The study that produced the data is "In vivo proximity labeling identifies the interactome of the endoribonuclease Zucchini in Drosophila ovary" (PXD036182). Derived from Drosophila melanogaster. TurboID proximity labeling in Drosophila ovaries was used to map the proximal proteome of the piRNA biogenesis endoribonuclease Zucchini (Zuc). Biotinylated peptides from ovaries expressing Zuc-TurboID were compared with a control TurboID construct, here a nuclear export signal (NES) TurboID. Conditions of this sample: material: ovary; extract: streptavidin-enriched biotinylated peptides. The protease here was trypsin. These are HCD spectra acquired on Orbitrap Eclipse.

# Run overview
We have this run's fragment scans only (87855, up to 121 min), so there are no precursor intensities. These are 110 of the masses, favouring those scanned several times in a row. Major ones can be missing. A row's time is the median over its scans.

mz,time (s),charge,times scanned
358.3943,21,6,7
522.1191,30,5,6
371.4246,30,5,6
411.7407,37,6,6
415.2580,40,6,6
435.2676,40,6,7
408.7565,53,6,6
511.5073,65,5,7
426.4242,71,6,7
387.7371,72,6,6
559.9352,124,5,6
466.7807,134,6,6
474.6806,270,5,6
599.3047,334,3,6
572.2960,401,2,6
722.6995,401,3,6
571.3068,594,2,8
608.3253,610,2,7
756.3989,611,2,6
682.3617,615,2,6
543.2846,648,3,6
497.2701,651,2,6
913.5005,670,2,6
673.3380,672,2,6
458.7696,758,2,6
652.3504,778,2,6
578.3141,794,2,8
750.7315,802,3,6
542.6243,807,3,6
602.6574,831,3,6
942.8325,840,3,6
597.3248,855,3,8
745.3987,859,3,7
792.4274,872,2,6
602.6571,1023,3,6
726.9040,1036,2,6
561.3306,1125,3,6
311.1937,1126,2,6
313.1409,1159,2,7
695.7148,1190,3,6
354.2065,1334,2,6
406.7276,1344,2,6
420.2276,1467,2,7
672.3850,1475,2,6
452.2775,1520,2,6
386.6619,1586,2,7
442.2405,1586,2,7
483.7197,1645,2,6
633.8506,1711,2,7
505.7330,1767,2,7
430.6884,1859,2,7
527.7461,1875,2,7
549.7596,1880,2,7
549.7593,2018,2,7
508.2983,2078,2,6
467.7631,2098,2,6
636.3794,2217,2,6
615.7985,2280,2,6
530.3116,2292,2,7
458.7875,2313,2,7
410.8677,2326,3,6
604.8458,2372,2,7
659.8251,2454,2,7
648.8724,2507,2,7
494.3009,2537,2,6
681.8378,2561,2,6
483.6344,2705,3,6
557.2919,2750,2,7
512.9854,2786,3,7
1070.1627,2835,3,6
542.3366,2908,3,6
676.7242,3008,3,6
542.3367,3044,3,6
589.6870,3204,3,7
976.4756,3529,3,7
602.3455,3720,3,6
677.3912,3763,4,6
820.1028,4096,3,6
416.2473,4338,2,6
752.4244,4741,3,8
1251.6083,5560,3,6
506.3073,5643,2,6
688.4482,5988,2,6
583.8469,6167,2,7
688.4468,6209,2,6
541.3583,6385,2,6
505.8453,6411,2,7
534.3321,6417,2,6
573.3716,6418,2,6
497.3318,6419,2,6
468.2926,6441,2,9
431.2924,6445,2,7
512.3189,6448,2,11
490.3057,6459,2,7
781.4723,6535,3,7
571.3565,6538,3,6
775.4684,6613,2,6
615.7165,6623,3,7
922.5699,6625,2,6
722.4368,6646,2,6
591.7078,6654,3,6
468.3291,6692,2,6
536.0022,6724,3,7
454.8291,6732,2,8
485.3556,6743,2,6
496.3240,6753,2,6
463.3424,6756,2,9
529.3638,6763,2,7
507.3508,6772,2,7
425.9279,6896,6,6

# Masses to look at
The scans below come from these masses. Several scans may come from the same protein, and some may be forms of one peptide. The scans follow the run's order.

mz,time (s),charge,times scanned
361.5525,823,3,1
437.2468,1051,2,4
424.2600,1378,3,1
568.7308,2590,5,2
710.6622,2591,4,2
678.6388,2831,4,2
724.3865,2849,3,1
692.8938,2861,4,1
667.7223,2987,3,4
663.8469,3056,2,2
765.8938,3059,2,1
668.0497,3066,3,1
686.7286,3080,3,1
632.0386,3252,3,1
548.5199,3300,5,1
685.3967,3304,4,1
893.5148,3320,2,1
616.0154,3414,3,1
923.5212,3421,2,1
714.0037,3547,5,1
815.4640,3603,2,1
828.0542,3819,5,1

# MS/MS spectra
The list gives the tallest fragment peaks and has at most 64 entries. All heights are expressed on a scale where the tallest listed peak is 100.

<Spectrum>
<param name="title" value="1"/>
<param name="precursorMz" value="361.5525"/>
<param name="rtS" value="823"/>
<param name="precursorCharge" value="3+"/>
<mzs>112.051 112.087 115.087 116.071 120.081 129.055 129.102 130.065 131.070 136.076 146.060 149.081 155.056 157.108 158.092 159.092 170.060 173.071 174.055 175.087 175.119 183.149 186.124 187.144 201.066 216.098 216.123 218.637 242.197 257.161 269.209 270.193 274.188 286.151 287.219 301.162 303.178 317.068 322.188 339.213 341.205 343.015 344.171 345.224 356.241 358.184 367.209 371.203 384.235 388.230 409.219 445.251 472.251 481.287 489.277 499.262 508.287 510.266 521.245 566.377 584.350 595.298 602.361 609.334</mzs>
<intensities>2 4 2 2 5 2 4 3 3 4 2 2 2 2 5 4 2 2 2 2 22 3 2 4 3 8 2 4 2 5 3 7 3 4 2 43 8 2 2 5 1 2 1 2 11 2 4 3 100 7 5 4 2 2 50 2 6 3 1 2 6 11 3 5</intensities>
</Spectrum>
Annotated peaks:
R-17 immonium: 112.087
y(1)-18: 157.108
y(1)-17: 158.092
y(1): 175.119
int(TN): 216.098
a(2): 242.197
y(2)-17: 257.161
b(2): 270.193
y(2): 274.188
y(6)-18(2+): 341.205
a(3): 356.241
b(3)-17: 367.209
y(3)-17: 371.203
b(3): 384.235
y(3): 388.230
y(4)-17: 472.251
b(4): 481.287
y(4): 489.277
y(5)-18: 584.350
y(5): 602.361
Suggested sequence: RLNPLTNVR
Est. probability: 0.99
From: Large ribosomal subunit protein uL4 (RpL4, P09180)

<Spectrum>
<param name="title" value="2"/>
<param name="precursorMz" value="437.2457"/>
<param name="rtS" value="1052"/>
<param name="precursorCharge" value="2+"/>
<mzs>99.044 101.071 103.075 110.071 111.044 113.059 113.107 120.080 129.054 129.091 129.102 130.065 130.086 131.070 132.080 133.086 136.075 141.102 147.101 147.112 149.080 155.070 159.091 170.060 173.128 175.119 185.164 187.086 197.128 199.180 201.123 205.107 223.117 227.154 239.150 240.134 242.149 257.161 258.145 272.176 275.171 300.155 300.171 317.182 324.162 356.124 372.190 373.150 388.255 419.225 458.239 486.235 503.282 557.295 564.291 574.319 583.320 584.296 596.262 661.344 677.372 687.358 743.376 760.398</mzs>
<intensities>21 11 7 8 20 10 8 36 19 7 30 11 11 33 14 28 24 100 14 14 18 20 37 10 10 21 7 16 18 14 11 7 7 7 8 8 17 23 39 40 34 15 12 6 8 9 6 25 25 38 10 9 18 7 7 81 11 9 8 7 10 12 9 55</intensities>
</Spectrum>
Annotated peaks:
Q immonium: 101.071
y(1)-18: 129.102
y(1)-17: 130.086
y(1): 147.112
W immonium: 159.091
y(2)-18: 257.161
y(2)-17: 258.145
a(2): 272.176
y(2): 275.171
int(ADI): 300.155
b(2): 300.171
y(6)-17(2+): 372.190
int(WAD): 373.150
y(3): 388.255
a(4): 458.239
b(4): 486.235
y(4): 503.282
y(5)-17: 557.295
y(5): 574.319
y(6)-17: 743.376
y(6): 760.398
Suggested sequence: IWADIQK
Est. probability: 0.98
From: Large ribosomal subunit protein uL4 (RpL4, P09180)

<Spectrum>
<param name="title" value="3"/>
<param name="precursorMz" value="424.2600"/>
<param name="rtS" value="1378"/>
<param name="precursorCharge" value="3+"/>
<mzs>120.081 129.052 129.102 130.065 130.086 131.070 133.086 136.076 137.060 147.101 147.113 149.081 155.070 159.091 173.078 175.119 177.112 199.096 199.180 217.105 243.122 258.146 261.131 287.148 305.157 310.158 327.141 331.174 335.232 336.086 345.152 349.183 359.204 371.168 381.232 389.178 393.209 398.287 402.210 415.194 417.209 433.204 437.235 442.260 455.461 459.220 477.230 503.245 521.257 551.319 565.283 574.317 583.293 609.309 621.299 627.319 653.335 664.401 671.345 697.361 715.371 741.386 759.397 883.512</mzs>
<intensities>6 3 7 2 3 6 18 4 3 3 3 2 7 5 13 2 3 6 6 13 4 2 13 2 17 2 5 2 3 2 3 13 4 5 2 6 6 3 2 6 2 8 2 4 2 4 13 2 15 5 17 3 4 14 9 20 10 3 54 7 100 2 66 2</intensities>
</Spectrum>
Compared with scan 2, the neutral mass is about 397.28 Da heavier. Shared peaks include that scan's y(1) and y(5). Moved by the same mass: scan 2's b(4) to 883.512 (b(7) here).
Annotated peaks:
y(1)-18: 129.102
y(1)-17: 130.086
y(1): 147.113
W immonium: 159.091
y(2)-17: 258.146
b(3): 398.287
b(7)(2+): 442.260
y(5): 574.317
b(7): 883.512
Suggested sequence: RLKIWADIQK
Est. probability: 0.90
From: Large ribosomal subunit protein uL4 (RpL4, P09180)

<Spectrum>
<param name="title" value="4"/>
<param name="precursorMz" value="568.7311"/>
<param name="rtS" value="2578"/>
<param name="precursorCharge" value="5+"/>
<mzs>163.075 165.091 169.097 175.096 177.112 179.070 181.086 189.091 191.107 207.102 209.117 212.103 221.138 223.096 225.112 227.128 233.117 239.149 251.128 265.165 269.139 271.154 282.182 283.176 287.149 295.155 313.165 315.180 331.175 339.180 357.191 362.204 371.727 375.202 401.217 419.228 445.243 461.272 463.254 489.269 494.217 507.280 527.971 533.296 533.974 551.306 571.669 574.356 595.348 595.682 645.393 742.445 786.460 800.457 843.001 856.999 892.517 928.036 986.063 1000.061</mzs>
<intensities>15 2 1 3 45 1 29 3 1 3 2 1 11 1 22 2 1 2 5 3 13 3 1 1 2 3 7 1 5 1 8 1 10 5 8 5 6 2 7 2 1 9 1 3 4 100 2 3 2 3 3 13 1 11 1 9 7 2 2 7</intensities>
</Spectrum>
Annotated peaks: -
Suggested sequence: unidentified

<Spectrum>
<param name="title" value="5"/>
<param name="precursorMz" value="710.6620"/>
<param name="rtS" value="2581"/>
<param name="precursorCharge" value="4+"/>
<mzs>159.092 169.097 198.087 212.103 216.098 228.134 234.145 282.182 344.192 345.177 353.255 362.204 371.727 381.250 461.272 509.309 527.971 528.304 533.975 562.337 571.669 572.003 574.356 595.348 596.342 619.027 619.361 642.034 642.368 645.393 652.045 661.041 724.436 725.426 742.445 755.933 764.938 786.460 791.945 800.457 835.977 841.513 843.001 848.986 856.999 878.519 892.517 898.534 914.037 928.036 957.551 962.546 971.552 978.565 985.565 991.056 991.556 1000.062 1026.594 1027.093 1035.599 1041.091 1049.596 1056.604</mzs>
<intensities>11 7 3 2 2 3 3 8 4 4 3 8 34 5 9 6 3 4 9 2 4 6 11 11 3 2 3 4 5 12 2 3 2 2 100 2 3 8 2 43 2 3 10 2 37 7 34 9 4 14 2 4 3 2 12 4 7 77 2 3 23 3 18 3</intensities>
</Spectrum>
Annotated peaks:
int(PA): 169.097
int(QS-18): 198.087
int(QS): 216.098
int(VQ): 228.134
y(2): 234.145
int(PAL): 282.182
y(3)-18: 344.192
y(3)-17: 345.177
y(3): 362.204
y(7)(2+): 371.727
int(VPAL): 381.250
y(4): 461.272
int(PALVQ): 509.309
b(14)(3+): 533.975
b(15)(3+): 571.669
b(15)(3+) M+1: 572.003
y(5): 574.356
b(16)(3+): 595.348
int(PALVQS): 596.342
b(17)(3+): 619.027
b(17)(3+) M+1: 619.361
y(6): 645.393
y(7)-18: 724.436
y(7)-17: 725.426
y(7): 742.445
b(13)-18(2+): 755.933
b(13)(2+): 764.938
b(14)-17(2+): 791.945
b(14)(2+): 800.457
y(8): 841.513
b(15)(2+): 856.999
b(16)(2+): 892.517
y(9): 898.534
b(17)(2+): 928.036
b(18)-18(2+): 962.546
b(18)(2+): 971.552
b(8)-17: 978.565
y(10): 985.565
b(19)-18(2+): 991.056
b(19)-17(2+): 991.556
b(19)(2+): 1000.062
b(20)-17(2+): 1041.091
b(20)(2+): 1049.596
y(11): 1056.604
Suggested sequence: KVNVNQRRYALVSAIAASGVPALVQSK
Est. probability: 0.99
From: Large ribosomal subunit protein uL4 (RpL4, P09180)

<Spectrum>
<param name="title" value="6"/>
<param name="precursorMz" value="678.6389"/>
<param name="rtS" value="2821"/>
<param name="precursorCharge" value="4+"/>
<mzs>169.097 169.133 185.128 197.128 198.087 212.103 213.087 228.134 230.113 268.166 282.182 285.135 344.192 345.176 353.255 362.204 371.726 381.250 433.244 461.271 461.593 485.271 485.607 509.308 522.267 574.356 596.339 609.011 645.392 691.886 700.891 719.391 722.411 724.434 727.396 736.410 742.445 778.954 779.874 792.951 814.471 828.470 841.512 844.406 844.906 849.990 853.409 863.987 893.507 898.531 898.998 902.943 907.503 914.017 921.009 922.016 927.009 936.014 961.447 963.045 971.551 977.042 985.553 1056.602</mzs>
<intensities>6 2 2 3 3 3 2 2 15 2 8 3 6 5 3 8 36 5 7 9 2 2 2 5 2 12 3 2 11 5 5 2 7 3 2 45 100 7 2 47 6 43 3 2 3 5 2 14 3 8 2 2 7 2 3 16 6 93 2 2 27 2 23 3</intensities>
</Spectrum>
Against scan 5, the neutral mass is about 128.09 Da lighter. Shared peaks include that scan's y(4), y(5), y(6), y(7), y(7)(2+), y(8), y(9) and y(11). Moved by the same mass, divided by the ion's charge: that scan's b(13)(2+) to 700.891 (b(12)(2+) here), b(14)(2+) to 736.410 (b(13)(2+) here), b(15)(2+) to 792.951 (b(14)(2+) here), b(16)(2+) to 828.470 (b(15)(2+) here), b(17)(2+) to 863.987 (b(16)(2+) here).
Annotated peaks:
int(PA): 169.097
int(VP-28): 169.133
int(AL): 185.128
int(VP): 197.128
int(AAS-18): 212.103
int(VQ): 228.134
int(AAS): 230.113
int(VPA): 268.166
int(PAL): 282.182
b(8)(3+): 344.192
y(3)-17: 345.176
y(3): 362.204
y(7)(2+): 371.726
int(VPAL): 381.250
y(4): 461.271
int(PALVQ): 509.308
y(5): 574.356
int(PALVQS): 596.339
y(6): 645.392
b(12)-18(2+): 691.886
b(12)(2+): 700.891
y(7)-18: 724.434
b(13)(2+): 736.410
y(7): 742.445
b(14)(2+): 792.951
b(15)(2+): 828.470
y(8): 841.512
b(16)(2+): 863.987
y(9): 898.531
b(17)-17(2+): 898.998
b(17)(2+): 907.503
y(19)-18(2+): 914.017
b(18)-18(2+): 927.009
b(18)(2+): 936.014
b(19)-17(2+): 977.042
y(11): 1056.602
Suggested sequence: VNVNQRRYALVSAIAASGVPALVQSK
Est. probability: 0.99
From: Large ribosomal subunit protein uL4 (RpL4, P09180)

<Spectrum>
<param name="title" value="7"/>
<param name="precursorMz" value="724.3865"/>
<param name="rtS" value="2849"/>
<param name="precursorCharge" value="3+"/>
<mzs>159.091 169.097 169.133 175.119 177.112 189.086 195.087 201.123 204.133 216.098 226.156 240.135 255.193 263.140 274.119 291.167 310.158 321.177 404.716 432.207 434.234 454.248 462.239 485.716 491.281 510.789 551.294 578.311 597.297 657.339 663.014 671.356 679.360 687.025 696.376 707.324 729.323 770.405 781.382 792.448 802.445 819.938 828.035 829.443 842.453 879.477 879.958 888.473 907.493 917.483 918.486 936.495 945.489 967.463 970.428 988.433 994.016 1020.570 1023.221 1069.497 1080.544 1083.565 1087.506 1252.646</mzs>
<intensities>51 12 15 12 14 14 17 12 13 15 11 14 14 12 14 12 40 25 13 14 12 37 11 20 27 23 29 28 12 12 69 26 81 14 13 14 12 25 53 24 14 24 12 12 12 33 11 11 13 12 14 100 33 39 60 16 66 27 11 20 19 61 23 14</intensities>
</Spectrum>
Annotated peaks:
W immonium: 159.091
y(1): 175.119
y(5): 551.294
y(18)(3+): 663.014
b(8)-18: 671.356
y(13)(2+): 770.405
y(7): 781.382
y(14)(2+): 819.938
y(15)-17(2+): 879.958
y(15)(2+): 888.473
y(17)(2+): 945.489
y(8): 967.463
y(18)(2+): 994.016
y(9): 1080.544
Suggested sequence: LAPGGHVGRFVIWTESAFAR
Est. probability: 0.99
From: Large ribosomal subunit protein uL4 (RpL4, P09180)

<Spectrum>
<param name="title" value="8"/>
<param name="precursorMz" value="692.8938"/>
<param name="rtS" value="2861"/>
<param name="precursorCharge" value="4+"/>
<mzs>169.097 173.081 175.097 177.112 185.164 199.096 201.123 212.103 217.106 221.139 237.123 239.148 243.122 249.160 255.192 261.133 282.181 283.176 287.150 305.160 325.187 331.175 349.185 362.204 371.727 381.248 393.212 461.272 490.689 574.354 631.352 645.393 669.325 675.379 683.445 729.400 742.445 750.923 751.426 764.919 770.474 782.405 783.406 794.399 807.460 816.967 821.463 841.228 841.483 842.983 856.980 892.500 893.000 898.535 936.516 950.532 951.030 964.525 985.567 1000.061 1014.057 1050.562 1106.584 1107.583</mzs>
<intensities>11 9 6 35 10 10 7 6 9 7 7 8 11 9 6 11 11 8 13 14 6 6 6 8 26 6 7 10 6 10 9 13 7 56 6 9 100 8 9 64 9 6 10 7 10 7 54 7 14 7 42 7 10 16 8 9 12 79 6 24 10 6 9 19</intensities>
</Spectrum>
Against scan 6, the neutral mass is about 57.02 Da heavier. Recurring here: scan 6's y(3), y(4), y(5), y(6), y(7), y(7)(2+) and y(9). Moved by the same mass, divided by the ion's charge: scan 6's b(12)(2+) to 729.400, b(13)(2+) to 764.919, b(14)(2+) to 821.463, b(15)(2+) to 856.980, b(16)(2+) to 892.500.
Annotated peaks:
int(PA): 169.097
int(PAL): 282.181
int(GVPA): 325.187
y(3): 362.204
y(7)(2+): 371.727
int(VPAL): 381.248
y(4): 461.272
y(5): 574.354
y(6): 645.393
b(12)(2+): 729.400
y(7): 742.445
b(13)(2+): 764.919
b(14)(2+): 821.463
b(15)(2+): 856.980
b(16)(2+): 892.500
b(16)(2+) M+1: 893.000
y(9): 898.535
b(18)(2+): 964.525
y(10): 985.567
b(19)(2+): 1014.057
Suggested sequence: [+57.0215]-VNVNQRRYALVSAIAASGVPALVQSK
Est. probability: 0.65
From: Large ribosomal subunit protein uL4 (RpL4, P09180), if the peptide is right

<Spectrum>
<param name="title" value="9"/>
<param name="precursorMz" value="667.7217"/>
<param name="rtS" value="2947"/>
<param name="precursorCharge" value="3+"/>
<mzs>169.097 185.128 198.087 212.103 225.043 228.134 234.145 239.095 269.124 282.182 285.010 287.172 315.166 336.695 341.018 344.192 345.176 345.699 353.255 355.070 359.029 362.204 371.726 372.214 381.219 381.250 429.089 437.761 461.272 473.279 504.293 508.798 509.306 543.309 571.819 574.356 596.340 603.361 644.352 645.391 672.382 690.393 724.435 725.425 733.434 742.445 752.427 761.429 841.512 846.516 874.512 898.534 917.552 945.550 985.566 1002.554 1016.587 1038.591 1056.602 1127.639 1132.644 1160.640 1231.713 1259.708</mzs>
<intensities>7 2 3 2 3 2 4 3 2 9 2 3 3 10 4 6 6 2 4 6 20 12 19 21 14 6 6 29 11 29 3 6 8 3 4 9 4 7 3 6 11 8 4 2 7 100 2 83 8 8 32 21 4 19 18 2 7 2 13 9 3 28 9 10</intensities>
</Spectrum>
Against scan 6, the neutral mass is about 710.38 Da lighter. Recurring here: scan 6's y(4), y(5), y(6), y(7), y(7)(2+), y(8), y(9) and y(11). Shifted by that mass, divided by the ion's charge: that scan's b(12)(2+) to 345.699 (b(6)(2+) here), b(13)(2+) to 381.219 (b(7)(2+) here), b(14)(2+) to 437.761 (b(8)(2+) here), b(15)(2+) to 473.279 (b(9)(2+) here), b(16)(2+) to 508.798 (b(10)(2+) here).
Annotated peaks:
int(PA): 169.097
int(AL): 185.128
int(VQ): 228.134
y(2): 234.145
int(PAL): 282.182
int(VQS): 315.166
b(6)-18(2+): 336.695
y(3)-18: 344.192
y(3)-17: 345.176
b(6)(2+): 345.699
y(3): 362.204
y(7)(2+): 371.726
b(7)-18(2+): 372.214
b(7)(2+): 381.219
int(VPAL): 381.250
b(8)(2+): 437.761
y(4): 461.272
b(9)(2+): 473.279
b(4): 504.293
b(10)(2+): 508.798
int(PALVQ): 509.306
b(11)-18(2+): 543.309
b(12)-18(2+): 571.819
y(5): 574.356
int(PALVQS): 596.340
b(5): 603.361
y(6): 645.391
b(6)-18: 672.382
b(6): 690.393
y(7)-18: 724.435
a(7): 733.434
y(7): 742.445
b(7): 761.429
y(8): 841.512
a(8): 846.516
b(8): 874.512
y(9): 898.534
a(9): 917.552
b(9): 945.550
y(10): 985.566
b(10): 1016.587
y(11)-18: 1038.591
y(11): 1056.602
y(12): 1127.639
a(12): 1132.644
b(12): 1160.640
a(13): 1231.713
b(13): 1259.708
Suggested sequence: RYALVSAIAASGVPALVQSK
Est. probability: 0.99
From: Large ribosomal subunit protein uL4 (RpL4, P09180)

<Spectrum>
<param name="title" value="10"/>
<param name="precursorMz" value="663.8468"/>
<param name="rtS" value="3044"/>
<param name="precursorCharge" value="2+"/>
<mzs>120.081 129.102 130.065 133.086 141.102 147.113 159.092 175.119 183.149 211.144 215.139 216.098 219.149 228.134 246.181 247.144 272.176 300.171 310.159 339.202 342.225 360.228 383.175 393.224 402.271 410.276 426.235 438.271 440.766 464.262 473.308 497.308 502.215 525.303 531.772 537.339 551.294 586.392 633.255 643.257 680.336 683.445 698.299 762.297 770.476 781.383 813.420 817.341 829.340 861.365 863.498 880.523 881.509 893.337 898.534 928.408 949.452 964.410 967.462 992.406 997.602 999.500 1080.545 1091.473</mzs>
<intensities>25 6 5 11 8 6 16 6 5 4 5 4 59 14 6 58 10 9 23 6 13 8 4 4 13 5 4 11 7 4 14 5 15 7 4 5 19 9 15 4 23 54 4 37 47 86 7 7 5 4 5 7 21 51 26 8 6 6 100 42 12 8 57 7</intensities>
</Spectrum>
Against scan 7, the neutral mass is about 844.46 Da lighter. Shared peaks include scan 7's y(1), y(5), y(7), y(8) and y(9).
Annotated peaks:
F immonium: 120.081
W immonium: 159.092
y(1): 175.119
a(2): 219.149
b(2): 247.144
int(IW-28): 272.176
int(IW): 300.171
b(3): 360.228
y(3): 393.224
y(4): 464.262
y(9)-18(2+): 531.772
y(5): 551.294
y(6): 680.336
y(7): 781.383
y(8)-18: 949.452
y(8): 967.462
y(9): 1080.545
Suggested sequence: FVIWTESAFAR
Est. probability: 0.99
From: Large ribosomal subunit protein uL4 (RpL4, P09180)

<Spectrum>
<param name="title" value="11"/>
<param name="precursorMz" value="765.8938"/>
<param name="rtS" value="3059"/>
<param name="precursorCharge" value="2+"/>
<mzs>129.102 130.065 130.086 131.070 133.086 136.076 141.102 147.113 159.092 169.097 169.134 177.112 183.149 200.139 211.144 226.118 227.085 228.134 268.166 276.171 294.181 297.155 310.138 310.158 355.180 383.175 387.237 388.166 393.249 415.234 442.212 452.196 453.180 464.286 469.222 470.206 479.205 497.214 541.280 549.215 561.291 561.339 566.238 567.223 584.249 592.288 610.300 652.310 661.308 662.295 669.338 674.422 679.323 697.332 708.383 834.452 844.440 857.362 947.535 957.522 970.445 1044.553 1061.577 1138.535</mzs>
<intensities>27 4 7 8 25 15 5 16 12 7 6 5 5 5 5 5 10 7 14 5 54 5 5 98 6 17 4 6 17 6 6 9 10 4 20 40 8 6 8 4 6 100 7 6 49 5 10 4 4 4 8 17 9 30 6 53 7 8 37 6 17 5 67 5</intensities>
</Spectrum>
Annotated peaks:
y(1)-18: 129.102
y(1)-17: 130.086
int(PA-28): 141.102
y(1): 147.113
int(PA): 169.097
int(LP-28): 183.149
int(NI-28): 200.139
int(LP): 211.144
int(NI): 228.134
int(PAV): 268.166
y(2)-18: 276.171
y(2): 294.181
int(NIC[+57.0215]): 388.166
y(3): 393.249
int(PAVF): 415.234
a(2): 442.212
b(2)-18: 452.196
b(2)-17: 453.180
y(4): 464.286
int(K[+226.0776]N): 469.222
b(2): 470.206
y(5): 561.339
b(3)-18: 566.238
b(3)-17: 567.223
b(3): 584.249
b(9)-18(2+): 610.300
a(4): 669.338
y(6): 674.422
b(4)-18: 679.323
b(4): 697.332
y(10)(2+): 708.383
y(7): 834.452
b(5): 857.362
y(8): 947.535
b(6): 970.445
y(9)-17: 1044.553
y(9): 1061.577
b(8): 1138.535
Suggested sequence: DK[+226.0776]NIC[+57.0215]LPAVFK
Est. probability: 0.90
From: Large ribosomal subunit protein uL4 (RpL4, P09180)

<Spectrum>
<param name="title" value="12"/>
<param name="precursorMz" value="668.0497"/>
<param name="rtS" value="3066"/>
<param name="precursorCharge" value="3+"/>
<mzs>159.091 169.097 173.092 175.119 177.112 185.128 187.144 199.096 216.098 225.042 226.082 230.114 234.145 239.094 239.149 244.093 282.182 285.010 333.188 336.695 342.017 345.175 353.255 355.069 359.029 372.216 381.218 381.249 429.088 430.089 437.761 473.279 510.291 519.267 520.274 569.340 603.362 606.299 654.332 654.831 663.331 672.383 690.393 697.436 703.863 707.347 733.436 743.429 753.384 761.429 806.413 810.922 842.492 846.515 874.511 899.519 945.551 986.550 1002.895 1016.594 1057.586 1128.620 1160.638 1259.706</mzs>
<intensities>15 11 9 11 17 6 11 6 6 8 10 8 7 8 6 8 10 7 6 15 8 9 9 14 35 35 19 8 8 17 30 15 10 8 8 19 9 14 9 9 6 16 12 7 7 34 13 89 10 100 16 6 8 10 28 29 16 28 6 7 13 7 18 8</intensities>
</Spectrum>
Relative to scan 9, this peptide measures about 0.98 Da heavier. The peaks in common include scan 9's b(8), b(8)(2+), b(9), b(9)(2+), b(10), b(12), b(13) and y(2). Shifted by that mass, divided by the ion's charge: that scan's y(7) to 743.429, y(7)(2+) to 372.216, y(8) to 842.492, y(9) to 899.519, y(10) to 986.550.
Annotated peaks:
int(PA): 169.097
y(3)-18(2+): 173.092
int(AL): 185.128
int(ASG): 216.098
int(AAS): 230.114
y(2): 234.145
int(PAL): 282.182
b(6)-18(2+): 336.695
y(3)-18: 345.175
y(7)(2+): 372.216
b(7)(2+): 381.218
int(VPAL): 381.249
b(8)(2+): 437.761
b(9)(2+): 473.279
int(PALVQ[+0.9840]): 510.291
b(5): 603.362
b(6)-18: 672.383
b(6): 690.393
a(7): 733.436
y(7): 743.429
b(7): 761.429
y(8): 842.492
a(8): 846.515
b(8): 874.511
y(9): 899.519
b(9): 945.551
y(10): 986.550
b(10): 1016.594
y(11): 1057.586
y(12): 1128.620
b(12): 1160.638
b(13): 1259.706
Suggested sequence: RYALVSAIAASGVPALVQ[+0.9840]SK
Est. probability: 0.90
From: Large ribosomal subunit protein uL4 (RpL4, P09180)

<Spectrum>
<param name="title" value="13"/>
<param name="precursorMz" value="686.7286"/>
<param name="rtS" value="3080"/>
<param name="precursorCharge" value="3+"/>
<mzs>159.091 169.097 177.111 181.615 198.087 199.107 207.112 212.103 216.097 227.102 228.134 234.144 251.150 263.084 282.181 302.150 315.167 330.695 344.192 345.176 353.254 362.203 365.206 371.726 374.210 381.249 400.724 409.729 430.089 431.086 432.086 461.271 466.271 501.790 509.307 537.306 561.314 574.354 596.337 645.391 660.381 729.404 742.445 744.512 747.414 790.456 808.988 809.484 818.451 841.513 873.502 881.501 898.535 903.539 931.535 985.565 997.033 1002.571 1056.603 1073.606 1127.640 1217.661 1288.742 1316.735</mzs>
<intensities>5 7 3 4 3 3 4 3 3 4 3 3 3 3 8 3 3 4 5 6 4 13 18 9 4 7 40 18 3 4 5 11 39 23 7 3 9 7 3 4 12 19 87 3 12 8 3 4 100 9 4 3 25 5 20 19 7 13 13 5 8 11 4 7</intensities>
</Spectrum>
Relative to scan 9, the neutral mass is about 57.02 Da heavier. Recurring here: scan 9's y(6), y(7), y(7)(2+), y(8), y(9), y(10), y(11) and y(12). Shifted by that mass, divided by the ion's charge: scan 9's b(4) to 561.314, b(5) to 660.381, b(6) to 747.414, b(6)(2+) to 374.210, b(7) to 818.451.
Annotated peaks:
int(PA): 169.097
int(QS-18): 198.087
int(QS): 216.097
int(VQ): 228.134
y(2): 234.144
int(PAL): 282.181
int(VQS): 315.167
b(5)(2+): 330.695
y(3)-18: 344.192
y(3)-17: 345.176
y(3): 362.203
b(6)-18(2+): 365.206
y(7)(2+): 371.726
b(6)(2+): 374.210
int(VPAL): 381.249
b(7)-18(2+): 400.724
b(7)(2+): 409.729
y(4): 461.271
b(8)(2+): 466.271
b(9)(2+): 501.790
int(PALVQ): 509.307
b(10)(2+): 537.306
b(4): 561.314
y(5): 574.354
int(PALVQS): 596.337
y(6): 645.391
b(5): 660.381
b(6)-18: 729.404
y(7): 742.445
b(6): 747.414
b(16)-18(2+): 790.456
b(7): 818.451
y(8): 841.513
y(9)-17: 881.501
y(9): 898.535
a(8): 903.539
b(8): 931.535
y(10): 985.565
b(9): 1002.571
y(11): 1056.603
b(10): 1073.606
y(12): 1127.640
b(12): 1217.661
a(13): 1288.742
b(13): 1316.735
Suggested sequence: [+57.0215]-RYALVSAIAASGVPALVQSK
Est. probability: 0.55
From: Large ribosomal subunit protein uL4 (RpL4, P09180), if the peptide is right

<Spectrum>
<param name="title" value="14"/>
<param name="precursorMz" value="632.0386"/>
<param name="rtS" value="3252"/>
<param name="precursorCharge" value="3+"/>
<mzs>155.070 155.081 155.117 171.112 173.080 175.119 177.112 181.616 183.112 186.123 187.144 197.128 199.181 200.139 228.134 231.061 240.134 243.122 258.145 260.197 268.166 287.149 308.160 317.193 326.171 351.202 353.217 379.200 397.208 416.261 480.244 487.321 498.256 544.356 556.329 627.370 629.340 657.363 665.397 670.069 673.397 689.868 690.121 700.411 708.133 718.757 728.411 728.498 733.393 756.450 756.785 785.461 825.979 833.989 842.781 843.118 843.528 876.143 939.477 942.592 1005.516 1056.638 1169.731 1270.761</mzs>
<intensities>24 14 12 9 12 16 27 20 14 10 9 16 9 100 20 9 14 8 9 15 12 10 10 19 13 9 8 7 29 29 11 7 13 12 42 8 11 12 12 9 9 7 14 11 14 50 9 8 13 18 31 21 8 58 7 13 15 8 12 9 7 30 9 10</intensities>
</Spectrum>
Annotated peaks:
y(3)(2+): 187.144
a(2): 200.139
b(2): 228.134
y(2): 260.197
int(IPG): 268.166
b(3)-17: 308.160
int(PGIE): 397.208
y(4): 487.321
int(PGIET): 498.256
y(15)(3+): 556.329
y(11)-17(2+): 627.370
y(12)(2+): 700.411
y(6): 728.498
y(14)(2+): 785.461
y(15)(2+): 833.989
y(7): 843.528
y(8): 942.592
y(9): 1056.638
y(10): 1169.731
y(11): 1270.761
Suggested sequence: NIPGIETINVDKLNLLK
Est. probability: 0.99
From: Large ribosomal subunit protein uL4 (RpL4, P09180)

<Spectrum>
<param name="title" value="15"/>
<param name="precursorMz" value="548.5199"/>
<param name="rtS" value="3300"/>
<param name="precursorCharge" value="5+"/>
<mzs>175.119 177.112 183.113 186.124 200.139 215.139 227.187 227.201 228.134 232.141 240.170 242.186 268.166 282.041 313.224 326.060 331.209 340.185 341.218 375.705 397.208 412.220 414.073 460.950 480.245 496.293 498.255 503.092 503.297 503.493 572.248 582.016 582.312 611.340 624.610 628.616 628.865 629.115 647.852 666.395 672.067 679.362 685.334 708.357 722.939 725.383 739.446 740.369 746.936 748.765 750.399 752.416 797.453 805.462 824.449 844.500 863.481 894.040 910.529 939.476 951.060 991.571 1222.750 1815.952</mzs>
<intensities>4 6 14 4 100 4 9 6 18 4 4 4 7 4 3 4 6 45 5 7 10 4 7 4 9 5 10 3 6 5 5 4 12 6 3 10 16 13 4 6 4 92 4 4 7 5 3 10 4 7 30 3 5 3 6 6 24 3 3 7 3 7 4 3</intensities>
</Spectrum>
Annotated peaks:
y(1): 175.119
a(2): 200.139
int(TI): 215.139
b(2): 228.134
y(2): 232.141
int(KL): 242.186
int(IPG): 268.166
int(KLA): 313.224
y(3): 331.209
y(7)(2+): 340.185
int(LNL): 341.218
y(8)(2+): 375.705
int(PGIE): 397.208
y(10)(2+): 496.293
int(PGIET): 498.255
y(24)(5+): 503.092
y(24)(5+) M+1: 503.297
y(24)(5+) M+2: 503.493
y(6): 582.312
int(PGIETI): 611.340
b(12)(2+): 647.852
y(13)(2+): 666.395
y(19)(3+): 672.067
y(7): 679.362
b(7)-17: 708.357
y(14)(2+): 722.939
b(7): 725.383
y(21)(3+): 748.765
y(8): 750.399
b(14)-18(2+): 752.416
y(23)(3+): 805.462
y(16)(2+): 844.500
y(9): 863.481
y(17)(2+): 894.040
y(18)(2+): 951.060
y(10): 991.571
Suggested sequence: NIPGIETINVDKLNLLKLAPGGHVGR
Est. probability: 0.99
From: Large ribosomal subunit protein uL4 (RpL4, P09180)

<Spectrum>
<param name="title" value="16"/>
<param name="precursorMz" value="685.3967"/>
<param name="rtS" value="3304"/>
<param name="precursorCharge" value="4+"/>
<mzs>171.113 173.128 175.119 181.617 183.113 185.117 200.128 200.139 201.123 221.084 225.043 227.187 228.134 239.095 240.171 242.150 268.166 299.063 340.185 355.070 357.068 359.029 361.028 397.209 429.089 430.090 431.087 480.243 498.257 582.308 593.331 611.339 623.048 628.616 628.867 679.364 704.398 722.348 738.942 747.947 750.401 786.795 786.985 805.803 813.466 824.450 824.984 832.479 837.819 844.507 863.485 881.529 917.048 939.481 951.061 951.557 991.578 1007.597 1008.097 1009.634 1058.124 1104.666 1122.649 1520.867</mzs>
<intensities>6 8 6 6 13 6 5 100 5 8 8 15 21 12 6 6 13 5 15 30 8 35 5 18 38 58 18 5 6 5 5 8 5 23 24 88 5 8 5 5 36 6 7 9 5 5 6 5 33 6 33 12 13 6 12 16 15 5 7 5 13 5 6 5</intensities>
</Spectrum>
The same neutral mass as scan 15, in a different charge state and at about the same time. Recurring here: scan 15's y(6), y(7), y(7)(2+), y(8), y(9), y(10), y(16)(2+) and y(18)(2+).
Annotated peaks:
int(GI): 171.113
y(1): 175.119
a(2): 200.139
b(2): 228.134
int(IPG): 268.166
y(7)(2+): 340.185
int(PGIE): 397.209
int(PGIET): 498.257
y(6): 582.308
int(PGIETI): 611.339
y(24)(4+): 628.616
y(24)(4+) M+1: 628.867
y(7): 679.364
b(13)(2+): 704.398
y(8): 750.401
y(15)(2+): 786.985
y(24)(3+): 837.819
y(16)(2+): 844.507
y(9): 863.485
y(18)(2+): 951.061
y(18)(2+) M+1: 951.557
y(10): 991.578
y(19)(2+): 1007.597
y(19)(2+) M+1: 1008.097
y(20)(2+): 1058.124
y(11): 1104.666
y(21)(2+): 1122.649
Suggested sequence: NIPGIETINVDKLNLLKLAPGGHVGR
Est. probability: 0.99
From: Large ribosomal subunit protein uL4 (RpL4, P09180)

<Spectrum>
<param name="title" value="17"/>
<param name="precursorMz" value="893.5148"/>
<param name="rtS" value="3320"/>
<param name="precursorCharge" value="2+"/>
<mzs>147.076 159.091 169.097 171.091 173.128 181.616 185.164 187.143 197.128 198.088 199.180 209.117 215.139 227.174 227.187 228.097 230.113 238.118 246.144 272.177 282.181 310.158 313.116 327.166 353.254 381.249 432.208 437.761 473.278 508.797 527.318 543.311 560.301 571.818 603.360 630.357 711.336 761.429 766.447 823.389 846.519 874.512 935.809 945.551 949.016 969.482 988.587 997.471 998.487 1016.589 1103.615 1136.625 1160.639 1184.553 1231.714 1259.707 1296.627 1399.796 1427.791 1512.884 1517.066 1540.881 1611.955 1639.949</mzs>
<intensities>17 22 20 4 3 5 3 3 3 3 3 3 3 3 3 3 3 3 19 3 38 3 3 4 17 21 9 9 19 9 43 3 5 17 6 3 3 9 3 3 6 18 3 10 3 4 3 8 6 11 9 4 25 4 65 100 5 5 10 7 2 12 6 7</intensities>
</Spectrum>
Relative to scan 9, the neutral mass is about 215.13 Da lighter. Recurring here: scan 9's b(7), b(8), b(9), b(9)(2+), b(10), b(10)(2+), b(12) and b(13). Moved by the same mass: that scan's y(3) to 147.076 (y(1) here), y(4) to 246.144 (y(2) here), y(7) to 527.318 (y(5) here).
Annotated peaks:
y(1): 147.076
int(PA): 169.097
int(VP): 197.128
int(AAS): 230.113
y(2): 246.144
int(PAL): 282.181
int(VPAL): 381.249
b(9)(2+): 473.278
b(10)(2+): 508.797
y(5): 527.318
b(11)-18(2+): 543.311
b(12)-18(2+): 571.818
b(5): 603.360
b(13)(2+): 630.357
b(7): 761.429
a(8): 846.519
b(8): 874.512
b(9): 945.551
a(10): 988.587
b(10): 1016.589
b(11): 1103.615
b(12): 1160.639
a(13): 1231.714
b(13): 1259.707
a(15): 1399.796
b(15): 1427.791
a(16): 1512.884
b(16): 1540.881
a(17): 1611.955
b(17): 1639.949
Suggested sequence: RYALVSAIAASGVPALVQ
Est. probability: 0.99
From: Large ribosomal subunit protein uL4 (RpL4, P09180)

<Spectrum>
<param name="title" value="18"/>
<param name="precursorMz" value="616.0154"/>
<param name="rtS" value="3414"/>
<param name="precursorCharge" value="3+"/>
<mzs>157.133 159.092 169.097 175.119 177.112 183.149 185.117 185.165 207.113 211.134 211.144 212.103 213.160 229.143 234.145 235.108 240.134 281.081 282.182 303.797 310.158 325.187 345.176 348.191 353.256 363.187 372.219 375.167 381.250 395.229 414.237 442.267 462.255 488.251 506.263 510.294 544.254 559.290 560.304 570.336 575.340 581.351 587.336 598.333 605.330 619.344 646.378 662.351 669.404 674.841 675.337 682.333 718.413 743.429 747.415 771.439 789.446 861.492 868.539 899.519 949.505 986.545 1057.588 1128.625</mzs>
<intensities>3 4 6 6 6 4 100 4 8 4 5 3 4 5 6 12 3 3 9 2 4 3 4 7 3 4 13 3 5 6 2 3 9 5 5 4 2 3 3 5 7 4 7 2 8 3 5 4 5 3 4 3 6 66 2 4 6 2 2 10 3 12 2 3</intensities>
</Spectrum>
Relative to scan 12, this peptide measures about 156.10 Da lighter. Recurring here: that scan's y(2), y(7), y(7)(2+), y(9), y(10), y(11) and y(12). Moved by the same mass: scan 12's b(7) to 605.330 (b(6) here), b(8) to 718.413 (b(7) here), b(9) to 789.446 (b(8) here).
Annotated peaks:
int(PA): 169.097
int(LV-28): 185.165
a(2): 207.113
int(LV): 213.160
y(2): 234.145
b(2): 235.108
int(PAL): 282.182
int(GVPA): 325.187
y(3)-18: 345.176
b(3): 348.191
y(3): 363.187
y(7)(2+): 372.219
int(VPAL): 381.250
y(4): 462.255
int(PALVQ[+0.9840]): 510.294
y(5): 575.340
b(6): 605.330
y(6): 646.378
b(7): 718.413
y(7): 743.429
b(8)-18: 771.439
b(8): 789.446
y(9): 899.519
y(10): 986.545
y(11): 1057.588
y(12): 1128.625
Suggested sequence: YALVSAIAASGVPALVQ[+0.9840]SK
Est. probability: 0.99
From: Large ribosomal subunit protein uL4 (RpL4, P09180)

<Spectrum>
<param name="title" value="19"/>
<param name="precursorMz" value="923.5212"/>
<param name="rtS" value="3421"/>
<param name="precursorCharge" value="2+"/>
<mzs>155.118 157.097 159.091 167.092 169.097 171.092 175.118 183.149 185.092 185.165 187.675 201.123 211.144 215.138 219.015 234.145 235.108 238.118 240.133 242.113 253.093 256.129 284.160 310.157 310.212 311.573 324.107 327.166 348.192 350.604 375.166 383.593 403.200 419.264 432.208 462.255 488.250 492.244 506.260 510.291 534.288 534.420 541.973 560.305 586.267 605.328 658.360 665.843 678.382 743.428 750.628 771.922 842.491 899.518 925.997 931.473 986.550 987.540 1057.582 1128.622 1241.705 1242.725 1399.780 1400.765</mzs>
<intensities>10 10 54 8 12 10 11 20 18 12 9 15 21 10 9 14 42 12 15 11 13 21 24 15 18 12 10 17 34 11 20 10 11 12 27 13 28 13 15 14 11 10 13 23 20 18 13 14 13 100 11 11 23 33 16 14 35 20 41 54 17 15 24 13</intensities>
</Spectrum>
The same neutral mass as scan 18, in a different charge state and at about the same time. Recurring here: scan 18's b(6), y(2), y(4), y(7), y(9), y(10), y(11) and y(12).
Annotated peaks:
y(2): 234.145
b(2): 235.108
b(3): 348.192
y(4): 462.255
int(PALVQ[+0.9840]): 510.291
b(5): 534.288
b(6): 605.328
y(7): 743.428
y(8): 842.491
y(9): 899.518
y(10): 986.550
y(11): 1057.582
y(12): 1128.622
y(13): 1241.705
y(15): 1399.780
Suggested sequence: YALVSAIAASGVPALVQ[+0.9840]SK
Est. probability: 0.98
From: Large ribosomal subunit protein uL4 (RpL4, P09180)

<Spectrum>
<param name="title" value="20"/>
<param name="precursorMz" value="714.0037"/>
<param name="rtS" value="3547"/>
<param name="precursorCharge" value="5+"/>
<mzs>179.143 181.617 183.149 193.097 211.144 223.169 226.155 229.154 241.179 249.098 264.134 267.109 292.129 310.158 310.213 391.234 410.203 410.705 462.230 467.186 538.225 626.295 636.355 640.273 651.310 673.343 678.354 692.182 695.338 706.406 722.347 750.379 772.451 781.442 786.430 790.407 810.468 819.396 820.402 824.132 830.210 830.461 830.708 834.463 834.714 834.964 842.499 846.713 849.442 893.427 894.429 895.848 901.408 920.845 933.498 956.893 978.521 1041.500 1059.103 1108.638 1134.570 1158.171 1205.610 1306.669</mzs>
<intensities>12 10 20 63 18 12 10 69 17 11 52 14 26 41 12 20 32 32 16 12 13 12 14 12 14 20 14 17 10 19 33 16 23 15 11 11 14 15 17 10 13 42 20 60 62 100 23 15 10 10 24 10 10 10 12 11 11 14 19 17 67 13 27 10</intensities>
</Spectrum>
Annotated peaks:
b(7): 678.354
y(18)(3+): 706.406
y(20)(3+): 772.451
y(22)(3+): 842.499
b(9): 894.429
b(10): 1041.500
y(18)(2+): 1059.103
y(19)(2+): 1108.638
y(20)(2+): 1158.171
Suggested sequence: GHVIDGVSEFPLVVSDEVQKVQKTKQAVIFLR
Est. probability: 0.40
From: Large ribosomal subunit protein uL4 (RpL4, P09180), if the peptide is right

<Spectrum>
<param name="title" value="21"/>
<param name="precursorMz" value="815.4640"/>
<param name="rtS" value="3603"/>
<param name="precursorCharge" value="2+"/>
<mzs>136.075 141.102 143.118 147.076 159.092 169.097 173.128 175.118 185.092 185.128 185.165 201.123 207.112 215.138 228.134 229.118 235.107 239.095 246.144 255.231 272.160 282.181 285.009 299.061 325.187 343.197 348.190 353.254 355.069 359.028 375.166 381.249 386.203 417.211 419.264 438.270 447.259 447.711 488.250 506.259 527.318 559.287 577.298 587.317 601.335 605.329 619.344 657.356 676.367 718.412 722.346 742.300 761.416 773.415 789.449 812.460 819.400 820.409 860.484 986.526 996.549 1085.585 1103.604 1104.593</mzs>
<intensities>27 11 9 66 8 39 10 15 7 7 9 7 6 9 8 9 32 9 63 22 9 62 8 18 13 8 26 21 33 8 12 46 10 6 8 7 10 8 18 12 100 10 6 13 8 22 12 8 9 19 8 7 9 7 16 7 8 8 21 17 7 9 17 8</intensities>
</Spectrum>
Compared with scan 17, this peptide measures about 156.10 Da lighter. Recurring here: scan 17's y(1), y(2) and y(5). Moved by the same mass: that scan's b(5) to 447.259 (b(4) here), b(7) to 605.329 (b(6) here), b(8) to 718.412 (b(7) here), b(9) to 789.449 (b(8) here), b(10) to 860.484 (b(9) here).
Annotated peaks:
Y immonium: 136.075
int(PA-28): 141.102
y(1): 147.076
int(PA): 169.097
int(AL): 185.128
a(2): 207.112
y(2)-18: 228.134
y(2)-17: 229.118
b(2): 235.107
y(2): 246.144
int(SAI): 272.160
int(PAL): 282.181
int(GVPA): 325.187
int(SAIA): 343.197
b(3): 348.190
int(VPAL): 381.249
a(4): 419.264
b(4): 447.259
y(5): 527.318
b(6)-18: 587.317
b(6): 605.329
b(7): 718.412
b(8): 789.449
b(9): 860.484
b(11)-18: 986.526
b(12): 1103.604
Suggested sequence: YALVSAIAASGVPALVQ
Est. probability: 0.99
From: Large ribosomal subunit protein uL4 (RpL4, P09180)

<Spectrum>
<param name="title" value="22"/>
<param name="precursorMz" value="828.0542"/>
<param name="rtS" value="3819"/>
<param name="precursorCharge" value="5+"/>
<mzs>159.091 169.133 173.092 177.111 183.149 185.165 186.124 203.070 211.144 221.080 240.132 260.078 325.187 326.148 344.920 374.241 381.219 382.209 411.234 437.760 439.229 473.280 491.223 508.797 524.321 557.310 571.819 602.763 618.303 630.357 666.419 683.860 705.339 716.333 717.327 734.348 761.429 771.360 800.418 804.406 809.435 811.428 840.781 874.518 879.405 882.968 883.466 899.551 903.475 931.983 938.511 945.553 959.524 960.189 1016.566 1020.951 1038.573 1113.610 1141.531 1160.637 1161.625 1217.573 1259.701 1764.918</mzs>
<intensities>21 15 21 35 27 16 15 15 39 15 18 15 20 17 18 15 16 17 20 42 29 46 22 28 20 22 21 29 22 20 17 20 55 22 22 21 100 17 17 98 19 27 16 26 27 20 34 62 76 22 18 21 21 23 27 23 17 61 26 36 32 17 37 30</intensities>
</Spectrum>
Compared with scan 9, the neutral mass is about 2135.09 Da heavier. Recurring here: scan 9's b(7)(2+), b(8), b(8)(2+), b(9), b(9)(2+), b(10)(2+), b(12) and b(13).
Annotated peaks:
int(PL-28): 183.149
int(KG): 186.124
int(PL): 211.144
int(GVPA): 325.187
y(3): 374.241
b(7)(2+): 381.219
b(8)(2+): 437.760
b(9)(2+): 473.280
b(10)(2+): 508.797
y(10)(2+): 557.310
b(12)-18(2+): 571.819
y(5): 618.303
b(13)(2+): 630.357
y(6): 705.339
b(7): 761.429
y(7): 804.406
b(8): 874.518
y(8): 903.475
b(9): 945.553
b(29)(3+): 959.524
y(9): 1016.566
y(10): 1113.610
b(12): 1160.637
b(13): 1259.701
Suggested sequence: RYALVSAIAASGVPALVQSKGHVIDGVSEFPLVVSDEVQK
Est. probability: 0.90
From: Large ribosomal subunit protein uL4 (RpL4, P09180)

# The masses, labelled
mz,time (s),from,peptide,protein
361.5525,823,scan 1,RLNPLTNVR,RpL4
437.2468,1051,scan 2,IWADIQK,RpL4
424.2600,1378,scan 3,RLKIWADIQK,RpL4
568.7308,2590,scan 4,no label,-
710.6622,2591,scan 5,KVNVNQRRYALVSAIAASGVPALVQSK,RpL4
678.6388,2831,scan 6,VNVNQRRYALVSAIAASGVPALVQSK,RpL4
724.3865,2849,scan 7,LAPGGHVGRFVIWTESAFAR,RpL4
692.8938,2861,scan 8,[+57.0215]-VNVNQRRYALVSAIAASGVPALVQSK (uncertain),"RpL4, if the peptide is right"
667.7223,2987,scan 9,RYALVSAIAASGVPALVQSK,RpL4
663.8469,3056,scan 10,FVIWTESAFAR,RpL4
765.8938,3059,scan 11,DK[+226.0776]NIC[+57.0215]LPAVFK,RpL4
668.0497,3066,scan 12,RYALVSAIAASGVPALVQ[+0.9840]SK,RpL4
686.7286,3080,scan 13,[+57.0215]-RYALVSAIAASGVPALVQSK (uncertain),"RpL4, if the peptide is right"
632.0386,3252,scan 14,NIPGIETINVDKLNLLK,RpL4
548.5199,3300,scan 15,NIPGIETINVDKLNLLKLAPGGHVGR,RpL4
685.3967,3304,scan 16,NIPGIETINVDKLNLLKLAPGGHVGR,RpL4
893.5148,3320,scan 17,RYALVSAIAASGVPALVQ,RpL4
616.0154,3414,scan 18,YALVSAIAASGVPALVQ[+0.9840]SK,RpL4
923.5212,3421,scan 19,YALVSAIAASGVPALVQ[+0.9840]SK,RpL4
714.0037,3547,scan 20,GHVIDGVSEFPLVVSDEVQKVQKTKQAVIFLR (only a guess),"RpL4, if the peptide is right"
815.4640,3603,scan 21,YALVSAIAASGVPALVQ,RpL4
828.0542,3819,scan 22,RYALVSAIAASGVPALVQSKGHVIDGVSEFPLVVSDEVQK,RpL4

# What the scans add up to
- Scans 1, 2, 3, 5, 6, 7, 9, 10, 11, 12, 14, 15, 16, 17, 18, 19, 21 and 22: 15 peptides of Large ribosomal subunit protein uL4 (RpL4, P09180). These scans cover residues 22-32, 117-163, 176-185, 226-262 and 318-326 of its 401 residues. Scans 8, 13 and 20 may belong here too.